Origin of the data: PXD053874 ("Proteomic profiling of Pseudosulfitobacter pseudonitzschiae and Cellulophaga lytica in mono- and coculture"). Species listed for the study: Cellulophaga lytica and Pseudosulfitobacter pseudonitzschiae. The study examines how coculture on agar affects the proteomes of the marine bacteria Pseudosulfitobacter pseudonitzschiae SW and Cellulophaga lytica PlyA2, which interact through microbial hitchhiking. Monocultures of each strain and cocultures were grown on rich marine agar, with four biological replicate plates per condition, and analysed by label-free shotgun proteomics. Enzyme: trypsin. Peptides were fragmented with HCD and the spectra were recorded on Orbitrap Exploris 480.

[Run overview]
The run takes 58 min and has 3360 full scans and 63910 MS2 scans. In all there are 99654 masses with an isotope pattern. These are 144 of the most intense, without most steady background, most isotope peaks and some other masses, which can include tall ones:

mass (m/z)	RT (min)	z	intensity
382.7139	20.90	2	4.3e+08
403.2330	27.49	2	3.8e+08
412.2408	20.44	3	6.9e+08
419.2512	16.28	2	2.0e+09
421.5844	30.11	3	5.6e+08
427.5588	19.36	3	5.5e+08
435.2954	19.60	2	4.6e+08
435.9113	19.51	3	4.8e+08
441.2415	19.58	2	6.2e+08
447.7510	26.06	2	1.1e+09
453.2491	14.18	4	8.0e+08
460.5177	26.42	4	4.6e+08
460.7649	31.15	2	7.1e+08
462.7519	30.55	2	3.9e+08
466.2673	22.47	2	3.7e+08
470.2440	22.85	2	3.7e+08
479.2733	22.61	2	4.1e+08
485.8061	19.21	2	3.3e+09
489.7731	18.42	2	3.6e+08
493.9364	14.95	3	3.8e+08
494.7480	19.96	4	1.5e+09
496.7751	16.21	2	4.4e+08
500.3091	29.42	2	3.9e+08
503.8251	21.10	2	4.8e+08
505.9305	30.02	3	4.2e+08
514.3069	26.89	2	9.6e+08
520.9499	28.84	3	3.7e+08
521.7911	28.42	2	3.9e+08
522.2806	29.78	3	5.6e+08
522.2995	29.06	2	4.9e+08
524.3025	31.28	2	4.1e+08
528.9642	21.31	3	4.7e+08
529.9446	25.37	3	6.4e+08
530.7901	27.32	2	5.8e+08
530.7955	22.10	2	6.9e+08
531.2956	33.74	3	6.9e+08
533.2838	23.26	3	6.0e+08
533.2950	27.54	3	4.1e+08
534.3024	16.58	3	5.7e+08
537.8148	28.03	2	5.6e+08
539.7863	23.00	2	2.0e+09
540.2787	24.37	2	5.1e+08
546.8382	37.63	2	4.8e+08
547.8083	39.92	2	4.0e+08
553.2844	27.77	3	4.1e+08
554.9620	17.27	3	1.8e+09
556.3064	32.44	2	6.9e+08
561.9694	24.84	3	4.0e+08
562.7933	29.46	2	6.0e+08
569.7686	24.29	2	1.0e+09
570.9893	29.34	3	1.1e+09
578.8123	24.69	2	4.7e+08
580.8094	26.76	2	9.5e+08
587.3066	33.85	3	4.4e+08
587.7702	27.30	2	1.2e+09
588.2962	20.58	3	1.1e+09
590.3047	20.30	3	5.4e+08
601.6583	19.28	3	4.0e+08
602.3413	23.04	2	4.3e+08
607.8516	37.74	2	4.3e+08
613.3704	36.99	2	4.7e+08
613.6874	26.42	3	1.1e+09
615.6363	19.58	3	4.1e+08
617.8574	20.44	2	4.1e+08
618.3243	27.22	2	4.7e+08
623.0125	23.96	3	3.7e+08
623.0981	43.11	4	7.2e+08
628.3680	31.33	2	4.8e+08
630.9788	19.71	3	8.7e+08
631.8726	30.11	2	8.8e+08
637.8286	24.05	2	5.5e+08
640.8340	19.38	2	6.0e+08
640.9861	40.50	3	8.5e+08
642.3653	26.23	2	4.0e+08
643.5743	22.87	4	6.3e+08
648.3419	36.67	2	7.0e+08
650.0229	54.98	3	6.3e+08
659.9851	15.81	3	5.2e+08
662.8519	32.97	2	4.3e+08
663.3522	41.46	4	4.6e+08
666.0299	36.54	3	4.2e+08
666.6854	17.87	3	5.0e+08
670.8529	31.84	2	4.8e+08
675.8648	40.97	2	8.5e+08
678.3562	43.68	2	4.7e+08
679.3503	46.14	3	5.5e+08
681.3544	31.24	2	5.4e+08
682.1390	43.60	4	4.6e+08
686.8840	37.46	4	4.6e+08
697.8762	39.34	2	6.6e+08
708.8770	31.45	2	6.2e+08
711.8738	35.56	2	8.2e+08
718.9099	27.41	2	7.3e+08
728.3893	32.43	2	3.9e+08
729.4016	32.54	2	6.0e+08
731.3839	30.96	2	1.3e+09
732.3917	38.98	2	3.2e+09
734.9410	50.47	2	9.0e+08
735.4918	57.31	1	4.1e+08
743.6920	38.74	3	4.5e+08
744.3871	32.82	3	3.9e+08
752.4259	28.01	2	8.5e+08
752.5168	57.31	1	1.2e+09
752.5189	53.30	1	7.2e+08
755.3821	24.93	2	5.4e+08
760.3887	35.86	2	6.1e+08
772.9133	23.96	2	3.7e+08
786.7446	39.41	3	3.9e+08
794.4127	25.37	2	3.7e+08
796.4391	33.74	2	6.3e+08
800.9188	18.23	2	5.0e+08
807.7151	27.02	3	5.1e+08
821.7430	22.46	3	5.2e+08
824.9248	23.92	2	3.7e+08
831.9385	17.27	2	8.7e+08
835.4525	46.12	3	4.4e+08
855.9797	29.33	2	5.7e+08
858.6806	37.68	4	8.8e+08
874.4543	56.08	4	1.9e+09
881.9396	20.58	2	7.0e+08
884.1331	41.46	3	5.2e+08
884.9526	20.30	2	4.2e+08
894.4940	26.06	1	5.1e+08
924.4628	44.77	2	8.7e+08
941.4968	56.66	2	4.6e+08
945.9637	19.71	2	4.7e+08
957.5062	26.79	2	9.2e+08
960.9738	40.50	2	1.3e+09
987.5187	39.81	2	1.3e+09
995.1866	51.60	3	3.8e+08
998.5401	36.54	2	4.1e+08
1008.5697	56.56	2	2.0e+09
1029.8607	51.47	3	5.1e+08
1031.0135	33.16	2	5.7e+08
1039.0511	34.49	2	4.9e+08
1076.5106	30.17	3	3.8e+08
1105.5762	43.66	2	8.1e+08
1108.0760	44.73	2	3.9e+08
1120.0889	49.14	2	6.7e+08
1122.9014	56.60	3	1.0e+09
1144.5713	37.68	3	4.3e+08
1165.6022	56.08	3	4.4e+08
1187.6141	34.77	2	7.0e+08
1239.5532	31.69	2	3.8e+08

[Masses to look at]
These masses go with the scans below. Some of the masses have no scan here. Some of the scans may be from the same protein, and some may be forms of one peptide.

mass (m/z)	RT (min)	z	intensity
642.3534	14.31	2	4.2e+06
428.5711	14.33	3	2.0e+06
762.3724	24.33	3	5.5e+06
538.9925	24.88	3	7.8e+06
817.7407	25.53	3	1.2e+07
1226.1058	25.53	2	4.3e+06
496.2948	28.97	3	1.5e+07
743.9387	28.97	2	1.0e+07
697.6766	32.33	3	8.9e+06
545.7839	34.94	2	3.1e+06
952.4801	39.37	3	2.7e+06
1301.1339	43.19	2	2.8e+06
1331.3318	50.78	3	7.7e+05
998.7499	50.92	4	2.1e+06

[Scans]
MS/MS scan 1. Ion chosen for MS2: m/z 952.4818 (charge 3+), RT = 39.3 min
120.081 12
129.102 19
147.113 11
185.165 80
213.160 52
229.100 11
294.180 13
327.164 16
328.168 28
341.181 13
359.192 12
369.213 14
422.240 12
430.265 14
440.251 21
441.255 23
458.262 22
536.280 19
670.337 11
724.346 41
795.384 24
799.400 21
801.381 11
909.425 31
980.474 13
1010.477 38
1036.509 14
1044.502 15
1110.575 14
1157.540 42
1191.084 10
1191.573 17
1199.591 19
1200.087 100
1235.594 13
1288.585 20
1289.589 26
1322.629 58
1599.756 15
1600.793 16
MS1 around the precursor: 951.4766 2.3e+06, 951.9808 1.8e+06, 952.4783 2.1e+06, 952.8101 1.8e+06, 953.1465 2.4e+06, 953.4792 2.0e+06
Sequence: IVSSAPMVIKDDPTLMFTNAGMNQFK
Conf.: 99%
Protein: Alanine--tRNA ligase (alaS, F0RBR1)
Assignments: [(120.08, "imm(F)"), (129.10, "y(1)-H2O"), (147.11, "y(1)"), (185.17, "a(2)"), (213.16, "b(2)"), (229.10, "internal-PM"), (294.18, "y(2)"), (328.17, "internal-PMV"), (369.21, "b(4)-H2O"), (422.24, "y(3)"), (430.27, "a(5)"), (440.25, "b(5)-H2O"), (441.26, "internal-PMVI"), (458.26, "b(5)"), (536.28, "y(4)"), (724.35, "y(6)"), (795.38, "y(7)"), (909.43, "y(8)"), (1010.48, "y(9)"), (1157.54, "y(10)"), (1191.08, "y(21)-NH3(2+)"), (1199.59, "y(21)(2+)"), (1288.59, "y(11)"), (1289.59, "y(11)+i"), (1599.76, "y(14)")]

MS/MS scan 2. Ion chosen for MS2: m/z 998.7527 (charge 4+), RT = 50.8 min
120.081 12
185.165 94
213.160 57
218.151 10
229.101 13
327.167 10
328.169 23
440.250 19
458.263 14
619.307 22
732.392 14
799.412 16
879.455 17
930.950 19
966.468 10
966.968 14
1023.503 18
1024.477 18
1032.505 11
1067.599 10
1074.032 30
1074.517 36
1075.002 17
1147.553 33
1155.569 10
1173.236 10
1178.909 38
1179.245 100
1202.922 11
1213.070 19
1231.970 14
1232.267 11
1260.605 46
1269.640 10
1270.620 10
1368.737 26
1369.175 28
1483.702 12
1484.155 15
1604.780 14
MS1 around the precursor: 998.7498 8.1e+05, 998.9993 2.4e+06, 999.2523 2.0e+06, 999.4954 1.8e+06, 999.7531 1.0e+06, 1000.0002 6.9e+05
Sequence: IVSSAPMVIKDDPTLMFTNAGMNQFKEFFLGNTEAK
Conf.: 90%
Protein: Alanine--tRNA ligase (alaS, F0RBR1)
Assignments: [(120.08, "imm(F)"), (185.17, "a(2)"), (213.16, "b(2)"), (218.15, "y(2)"), (229.10, "internal-PM"), (328.17, "internal-PMV"), (440.25, "b(5)-H2O"), (458.26, "b(5)"), (619.31, "y(6)"), (732.39, "y(7)"), (879.46, "y(8)"), (930.95, "y(16)(2+)"), (966.47, "y(17)(2+)"), (966.97, "y(17)(2+)+i"), (1023.50, "y(18)(2+)"), (1074.03, "y(19)(2+)"), (1147.55, "y(20)(2+)"), (1155.57, "y(10)"), (1178.91, "y(31)(3+)"), (1179.25, "y(31)(3+)+i"), (1213.07, "y(21)(2+)"), (1260.61, "y(34)(3+)"), (1483.70, "b(27)(2+)")]

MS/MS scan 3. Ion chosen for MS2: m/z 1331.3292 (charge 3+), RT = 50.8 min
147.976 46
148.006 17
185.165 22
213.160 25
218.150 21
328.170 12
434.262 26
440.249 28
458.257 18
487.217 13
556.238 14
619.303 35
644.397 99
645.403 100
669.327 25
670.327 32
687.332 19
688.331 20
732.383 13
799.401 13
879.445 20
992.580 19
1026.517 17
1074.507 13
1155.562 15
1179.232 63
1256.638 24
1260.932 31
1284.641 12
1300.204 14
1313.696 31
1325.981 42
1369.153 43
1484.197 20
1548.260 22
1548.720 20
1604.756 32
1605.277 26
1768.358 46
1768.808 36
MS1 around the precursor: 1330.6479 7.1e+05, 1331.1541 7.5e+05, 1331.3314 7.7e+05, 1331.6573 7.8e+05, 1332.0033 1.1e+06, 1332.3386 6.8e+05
Same neutral mass as scan 2, in a different charge state and at about the same time. Shared peaks include scan 2's b(2), b(5), y(2), y(6), y(7), y(8) and y(10).
Sequence: IVSSAPMVIKDDPTLMFTNAGMNQFKEFFLGNTEAK
Conf.: 90%
Protein: Alanine--tRNA ligase (alaS, F0RBR1)
Assignments: [(185.17, "a(2)"), (213.16, "b(2)"), (218.15, "y(2)"), (440.25, "b(5)-H2O"), (458.26, "b(5)"), (619.30, "y(6)"), (732.38, "y(7)"), (879.45, "y(8)"), (1026.52, "y(9)"), (1155.56, "y(10)"), (1256.64, "b(12)"), (1548.26, "b(28)-H2O(2+)"), (1548.72, "b(28)-NH3(2+)")]

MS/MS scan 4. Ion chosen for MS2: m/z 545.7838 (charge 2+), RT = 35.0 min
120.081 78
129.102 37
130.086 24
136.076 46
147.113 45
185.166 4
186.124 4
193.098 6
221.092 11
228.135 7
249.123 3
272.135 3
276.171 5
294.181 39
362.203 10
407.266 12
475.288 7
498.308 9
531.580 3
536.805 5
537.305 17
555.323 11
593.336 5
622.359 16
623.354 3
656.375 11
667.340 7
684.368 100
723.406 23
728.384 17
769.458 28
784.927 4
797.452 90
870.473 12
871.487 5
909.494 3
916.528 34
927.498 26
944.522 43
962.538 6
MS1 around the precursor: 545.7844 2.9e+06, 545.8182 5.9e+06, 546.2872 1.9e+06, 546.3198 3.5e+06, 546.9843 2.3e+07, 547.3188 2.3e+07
Sequence: YGFTFLNTK
Conf.: 99%
Protein: Alanine--tRNA ligase (alaS, F0RBR1)
Assignments: [(120.08, "imm(F)"), (129.10, "y(1)-H2O"), (130.09, "y(1)-NH3"), (136.08, "imm(Y)"), (147.11, "y(1)"), (193.10, "a(2)"), (221.09, "b(2)"), (362.20, "y(3)"), (475.29, "y(4)"), (622.36, "y(5)"), (723.41, "y(6)"), (870.47, "y(7)"), (927.50, "y(8)")]
Probable second peptide in the scan: RDILGELFK (2+, m/z 545.82): b(2) 272.14, y(2) 294.18, y(3) 407.27, b(4) 498.31, b(5) 555.32, b(6) 684.37, b(7) 797.45, b(8) 944.52

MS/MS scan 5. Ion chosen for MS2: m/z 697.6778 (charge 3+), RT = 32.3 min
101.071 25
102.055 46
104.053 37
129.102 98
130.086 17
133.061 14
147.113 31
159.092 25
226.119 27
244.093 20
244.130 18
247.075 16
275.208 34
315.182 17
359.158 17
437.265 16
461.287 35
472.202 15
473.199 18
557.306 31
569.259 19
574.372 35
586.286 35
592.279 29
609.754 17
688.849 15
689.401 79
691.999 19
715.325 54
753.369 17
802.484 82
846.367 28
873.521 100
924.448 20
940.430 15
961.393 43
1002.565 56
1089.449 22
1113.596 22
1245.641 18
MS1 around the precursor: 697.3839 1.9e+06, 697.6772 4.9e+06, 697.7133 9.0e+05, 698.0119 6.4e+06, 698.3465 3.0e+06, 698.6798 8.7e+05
Sequence: DKDNLEMDQEALDLWKK
Conf.: 99%
Protein: Alanine--tRNA ligase (alaS, F0RBR1)
Assignments: [(101.07, "imm(Q)"), (102.06, "imm(E)"), (104.05, "imm(M)"), (129.10, "y(1)-H2O"), (130.09, "y(1)-NH3"), (147.11, "y(1)"), (159.09, "imm(W)"), (226.12, "b(2)-H2O"), (244.09, "internal-DQ"), (244.13, "b(2)"), (247.08, "internal-MD"), (275.21, "y(2)"), (315.18, "internal-WK"), (359.16, "b(3)"), (437.27, "y(7)(2+)"), (461.29, "y(3)"), (472.20, "internal-DNLE"), (473.20, "b(4)"), (557.31, "y(9)-NH3(2+)"), (569.26, "b(5)-NH3"), (574.37, "y(4)"), (586.29, "b(5)"), (609.75, "b(10)(2+)"), (688.85, "y(11)(2+)"), (689.40, "y(5)"), (692.00, "parent-NH3(3+)"), (715.33, "b(6)"), (753.37, "y(12)(2+)"), (802.48, "y(6)"), (846.37, "b(7)"), (873.52, "y(7)"), (924.45, "y(15)(2+)"), (961.39, "b(8)"), (1002.57, "y(8)"), (1089.45, "b(9)"), (1113.60, "y(9)-NH3"), (1245.64, "y(10)")]

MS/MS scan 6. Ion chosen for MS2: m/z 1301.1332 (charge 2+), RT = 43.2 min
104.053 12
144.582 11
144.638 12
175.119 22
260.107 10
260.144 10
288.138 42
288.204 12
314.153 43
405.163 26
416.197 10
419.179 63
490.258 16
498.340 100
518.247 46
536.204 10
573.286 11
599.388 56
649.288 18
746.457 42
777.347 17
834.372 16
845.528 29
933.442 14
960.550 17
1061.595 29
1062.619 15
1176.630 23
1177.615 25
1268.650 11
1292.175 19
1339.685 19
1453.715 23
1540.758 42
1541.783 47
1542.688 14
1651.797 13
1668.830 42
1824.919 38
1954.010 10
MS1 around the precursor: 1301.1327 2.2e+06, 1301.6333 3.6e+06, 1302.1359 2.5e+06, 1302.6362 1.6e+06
Sequence: LC[+71.0371]MVMQGVQSNYDTDVFTPIIR
Conf.: 90%
Protein: Alanine--tRNA ligase (alaS, F0RBR1)
Assignments: [(104.05, "imm(M)"), (175.12, "y(1)"), (260.11, "internal-MQ"), (260.14, "a(2)"), (288.14, "b(2)"), (288.20, "y(2)"), (405.16, "internal-C[+71.0371]MV"), (416.20, "internal-VMQG"), (419.18, "b(3)"), (498.34, "y(4)"), (518.25, "b(4)"), (536.20, "internal-C[+71.0371]MVM"), (599.39, "y(5)"), (649.29, "b(5)"), (746.46, "y(6)"), (777.35, "b(6)"), (834.37, "b(7)"), (845.53, "y(7)"), (933.44, "b(8)"), (960.55, "y(8)"), (1061.60, "y(9)"), (1176.63, "y(10)"), (1339.69, "y(11)"), (1453.72, "y(12)"), (1540.76, "y(13)"), (1651.80, "y(14)-NH3"), (1668.83, "y(14)"), (1824.92, "y(16)")]

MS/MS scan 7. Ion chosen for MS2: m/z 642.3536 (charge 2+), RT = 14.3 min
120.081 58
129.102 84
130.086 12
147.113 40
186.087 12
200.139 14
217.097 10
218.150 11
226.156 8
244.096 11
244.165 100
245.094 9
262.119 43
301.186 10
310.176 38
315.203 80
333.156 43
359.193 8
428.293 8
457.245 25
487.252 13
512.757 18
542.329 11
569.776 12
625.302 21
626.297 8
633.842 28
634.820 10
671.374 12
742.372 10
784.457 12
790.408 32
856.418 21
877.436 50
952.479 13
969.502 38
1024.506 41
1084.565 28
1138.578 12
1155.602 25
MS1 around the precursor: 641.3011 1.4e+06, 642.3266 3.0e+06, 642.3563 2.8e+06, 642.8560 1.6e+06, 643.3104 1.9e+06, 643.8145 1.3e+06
Sequence: KANGELENLPAK
Conf.: 99%
Protein: Alanine--tRNA ligase (alaS, F0RBR1)
Assignments: [(129.10, "y(1)-H2O"), (130.09, "y(1)-NH3"), (147.11, "y(1)"), (200.14, "b(2)"), (218.15, "y(2)"), (315.20, "y(3)"), (542.33, "y(5)"), (633.84, "parent-NH3(2+)"), (671.37, "y(6)"), (742.37, "b(7)"), (784.46, "y(7)"), (856.42, "b(8)"), (952.48, "b(9)-NH3"), (969.50, "b(9)"), (1084.57, "y(10)"), (1138.58, "y(11)-NH3"), (1155.60, "y(11)")]

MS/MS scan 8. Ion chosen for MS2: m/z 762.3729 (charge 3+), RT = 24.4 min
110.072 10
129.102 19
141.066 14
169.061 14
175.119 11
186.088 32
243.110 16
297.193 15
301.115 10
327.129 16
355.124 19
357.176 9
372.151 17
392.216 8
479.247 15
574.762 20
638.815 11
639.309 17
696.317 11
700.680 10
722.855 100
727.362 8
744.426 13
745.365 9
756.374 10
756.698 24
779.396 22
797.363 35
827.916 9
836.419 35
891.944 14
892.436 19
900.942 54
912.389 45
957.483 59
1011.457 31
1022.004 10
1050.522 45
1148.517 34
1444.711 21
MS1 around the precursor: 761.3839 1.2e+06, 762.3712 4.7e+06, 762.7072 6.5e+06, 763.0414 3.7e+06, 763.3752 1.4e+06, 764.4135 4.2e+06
Sequence: ANGELENLPAKHVDTGMGFER
Conf.: 99%
Protein: Alanine--tRNA ligase (alaS, F0RBR1)
Assignments: [(110.07, "imm(H)"), (169.06, "b(2)-NH3"), (175.12, "y(1)"), (186.09, "b(2)"), (243.11, "b(3)"), (297.19, "internal-PAK"), (301.12, "internal-NGE"), (355.12, "b(4)-NH3"), (357.18, "internal-LEN"), (372.15, "b(4)"), (574.76, "y(10)(2+)"), (638.82, "y(11)(2+)"), (696.32, "y(6)"), (700.68, "y(19)(3+)"), (722.86, "y(13)(2+)"), (756.37, "parent-H2O(3+)"), (756.70, "parent-NH3(3+)"), (779.40, "y(14)(2+)"), (797.36, "y(7)"), (836.42, "y(15)(2+)"), (900.94, "y(16)(2+)"), (912.39, "y(8)"), (957.48, "y(17)(2+)"), (1011.46, "y(9)"), (1022.00, "y(18)(2+)"), (1050.52, "y(19)(2+)"), (1148.52, "y(10)"), (1444.71, "y(13)")]

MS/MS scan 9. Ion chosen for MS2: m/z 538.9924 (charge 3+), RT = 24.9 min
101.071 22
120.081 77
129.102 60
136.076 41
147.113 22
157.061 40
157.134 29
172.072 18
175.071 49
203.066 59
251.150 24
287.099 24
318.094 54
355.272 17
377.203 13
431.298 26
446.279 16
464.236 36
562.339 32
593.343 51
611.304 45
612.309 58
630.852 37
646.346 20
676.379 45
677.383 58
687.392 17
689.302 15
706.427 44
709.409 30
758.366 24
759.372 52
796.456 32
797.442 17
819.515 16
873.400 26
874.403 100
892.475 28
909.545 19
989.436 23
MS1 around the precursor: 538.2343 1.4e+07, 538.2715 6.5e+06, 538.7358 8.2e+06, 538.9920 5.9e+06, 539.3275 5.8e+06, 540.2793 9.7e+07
Sequence: KIIPESQILFGNKK
Conf.: 99%
Protein: Alanine--tRNA ligase (alaS, F0RBR1)
Assignments: [(101.07, "imm(Q)"), (120.08, "imm(F)"), (129.10, "y(1)-H2O"), (147.11, "y(1)"), (355.27, "b(3)"), (446.28, "y(4)"), (593.34, "y(5)"), (630.85, "y(11)(2+)"), (687.39, "y(12)(2+)"), (706.43, "y(6)"), (796.46, "b(7)"), (819.52, "y(7)"), (909.55, "b(8)")]
Probable second peptide in the scan: SDDFFSTEK (2+, m/z 538.23): b(2) 203.07, b(3) 318.09, y(3) 377.20, y(4) 464.24, y(5) 611.30, y(7) 873.40

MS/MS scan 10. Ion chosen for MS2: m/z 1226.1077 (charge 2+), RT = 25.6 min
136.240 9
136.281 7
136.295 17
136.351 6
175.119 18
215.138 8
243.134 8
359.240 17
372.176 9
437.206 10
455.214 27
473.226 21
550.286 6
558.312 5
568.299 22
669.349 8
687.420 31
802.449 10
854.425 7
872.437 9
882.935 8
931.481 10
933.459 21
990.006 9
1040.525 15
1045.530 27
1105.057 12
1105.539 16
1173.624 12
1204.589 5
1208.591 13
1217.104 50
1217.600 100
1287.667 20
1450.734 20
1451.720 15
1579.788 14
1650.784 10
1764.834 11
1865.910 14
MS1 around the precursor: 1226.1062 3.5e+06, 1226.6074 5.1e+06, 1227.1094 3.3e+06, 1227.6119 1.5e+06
Sequence: EIETITNAEYNKNEDTNIAIR
Conf.: 99%
Protein: Alanine--tRNA ligase (alaS, F0RBR1)
Assignments: [(175.12, "y(1)"), (215.14, "a(2)"), (243.13, "b(2)"), (359.24, "y(3)"), (372.18, "b(3)"), (455.21, "b(4)-H2O"), (473.23, "b(4)"), (568.30, "b(5)-H2O"), (669.35, "b(6)-H2O"), (687.42, "y(6)"), (802.45, "y(7)"), (854.43, "b(8)-H2O"), (872.44, "b(8)"), (882.94, "y(15)(2+)"), (931.48, "y(8)"), (933.46, "y(16)(2+)"), (990.01, "y(17)(2+)"), (1040.53, "y(18)(2+)"), (1045.53, "y(9)"), (1105.06, "y(19)(2+)"), (1173.62, "y(10)"), (1217.10, "parent-H2O(2+)"), (1217.60, "parent-NH3(2+)"), (1287.67, "y(11)"), (1450.73, "y(12)"), (1579.79, "y(13)"), (1650.78, "y(14)"), (1764.83, "y(15)"), (1865.91, "y(16)")]

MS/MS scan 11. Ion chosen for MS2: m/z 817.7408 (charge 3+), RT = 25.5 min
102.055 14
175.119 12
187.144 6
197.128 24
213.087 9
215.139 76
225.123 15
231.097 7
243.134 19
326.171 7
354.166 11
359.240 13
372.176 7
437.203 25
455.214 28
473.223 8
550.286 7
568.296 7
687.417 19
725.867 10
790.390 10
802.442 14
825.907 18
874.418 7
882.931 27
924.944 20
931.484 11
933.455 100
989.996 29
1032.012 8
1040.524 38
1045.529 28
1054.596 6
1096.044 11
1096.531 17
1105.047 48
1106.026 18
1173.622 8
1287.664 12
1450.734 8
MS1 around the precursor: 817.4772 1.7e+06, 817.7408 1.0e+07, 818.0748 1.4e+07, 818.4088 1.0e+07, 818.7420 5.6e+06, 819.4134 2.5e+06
Same neutral mass as scan 10, in a different charge state and at about the same time. Shared peaks include scan 10's y(10), y(11), y(12), y(15)(2+), y(16)(2+), y(17)(2+), y(18)(2+) and y(19)(2+).
Sequence: EIETITNAEYNKNEDTNIAIR
Conf.: 99%
Protein: Alanine--tRNA ligase (alaS, F0RBR1)
Assignments: [(102.06, "a(1)"), (175.12, "y(1)"), (213.09, "internal-ET-H2O"), (215.14, "a(2)"), (225.12, "b(2)-H2O"), (231.10, "internal-ET"), (243.13, "b(2)"), (354.17, "b(3)-H2O"), (359.24, "y(3)"), (372.18, "b(3)"), (455.21, "b(4)-H2O"), (473.22, "b(4)"), (568.30, "b(5)-H2O"), (687.42, "y(6)"), (725.87, "y(12)(2+)"), (790.39, "y(13)(2+)"), (802.44, "y(7)"), (825.91, "y(14)(2+)"), (874.42, "y(15)-NH3(2+)"), (882.93, "y(15)(2+)"), (924.94, "y(16)-NH3(2+)"), (931.48, "y(8)"), (933.46, "y(16)(2+)"), (990.00, "y(17)(2+)"), (1032.01, "y(18)-NH3(2+)"), (1040.52, "y(18)(2+)"), (1045.53, "y(9)"), (1096.04, "y(19)-H2O(2+)"), (1096.53, "y(19)-NH3(2+)"), (1105.05, "y(19)(2+)"), (1173.62, "y(10)"), (1287.66, "y(11)"), (1450.73, "y(12)")]

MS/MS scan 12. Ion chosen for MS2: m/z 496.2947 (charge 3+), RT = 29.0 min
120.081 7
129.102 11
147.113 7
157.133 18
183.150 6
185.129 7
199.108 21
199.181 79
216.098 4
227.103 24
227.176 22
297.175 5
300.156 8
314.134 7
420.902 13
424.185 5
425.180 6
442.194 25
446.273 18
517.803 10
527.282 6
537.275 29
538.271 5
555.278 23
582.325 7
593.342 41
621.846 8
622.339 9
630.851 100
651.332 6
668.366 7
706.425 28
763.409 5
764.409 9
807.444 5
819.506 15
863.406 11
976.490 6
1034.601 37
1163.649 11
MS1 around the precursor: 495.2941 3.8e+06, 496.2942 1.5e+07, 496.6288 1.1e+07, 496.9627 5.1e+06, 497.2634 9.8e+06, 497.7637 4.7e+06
Relative to scan 9, the neutral mass is about 128.09 Da lighter. The peaks in common include scan 9's y(1), y(4), y(5), y(6), y(7) and y(11)(2+). Moved by the same mass: scan 9's b(3) to 227.18 (b(2) here), b(7) to 668.37 (b(6) here).
Sequence: IIPESQILFGNKK
Conf.: 99%
Protein: Alanine--tRNA ligase (alaS, F0RBR1)
Assignments: [(120.08, "imm(F)"), (129.10, "y(1)-H2O"), (147.11, "y(1)"), (199.11, "internal-PE-CO"), (199.18, "a(2)"), (216.10, "internal-SQ"), (227.10, "internal-PE"), (227.18, "b(2)"), (297.18, "y(5)(2+)"), (314.13, "internal-PES"), (420.90, "y(11)(3+)"), (442.19, "internal-PESQ"), (446.27, "y(4)"), (517.80, "y(9)(2+)"), (555.28, "internal-PESQI"), (582.33, "y(10)(2+)"), (593.34, "y(5)"), (621.85, "y(11)-H2O(2+)"), (622.34, "y(11)-NH3(2+)"), (630.85, "y(11)(2+)"), (651.33, "b(6)-NH3"), (668.37, "b(6)"), (706.43, "y(6)"), (819.51, "y(7)"), (1034.60, "y(9)"), (1163.65, "y(10)")]

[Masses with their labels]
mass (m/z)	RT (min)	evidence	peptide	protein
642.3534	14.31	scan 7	KANGELENLPAK	alaS
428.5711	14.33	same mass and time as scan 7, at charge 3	KANGELENLPAK	alaS
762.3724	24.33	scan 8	ANGELENLPAKHVDTGMGFER	alaS
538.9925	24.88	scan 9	KIIPESQILFGNKK	alaS
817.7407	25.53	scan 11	EIETITNAEYNKNEDTNIAIR	alaS
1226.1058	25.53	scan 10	EIETITNAEYNKNEDTNIAIR	alaS
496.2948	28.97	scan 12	IIPESQILFGNKK	alaS
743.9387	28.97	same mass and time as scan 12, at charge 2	IIPESQILFGNKK	alaS
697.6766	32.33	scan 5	DKDNLEMDQEALDLWKK	alaS
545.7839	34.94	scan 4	YGFTFLNTK	alaS
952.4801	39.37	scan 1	IVSSAPMVIKDDPTLMFTNAGMNQFK	alaS
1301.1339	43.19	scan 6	LC[+71.0371]MVMQGVQSNYDTDVFTPIIR	alaS
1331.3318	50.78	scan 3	IVSSAPMVIKDDPTLMFTNAGMNQFKEFFLGNTEAK	alaS
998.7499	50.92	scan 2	IVSSAPMVIKDDPTLMFTNAGMNQFKEFFLGNTEAK	alaS

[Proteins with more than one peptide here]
- Scans 1, 2, 3, 4, 5, 6, 7, 8, 9, 10, 11 and 12: 10 peptides of Alanine--tRNA ligase (alaS, F0RBR1). These scans cover residues 21-56, 134-163, 221-285 and 323-331 of its 871 residues.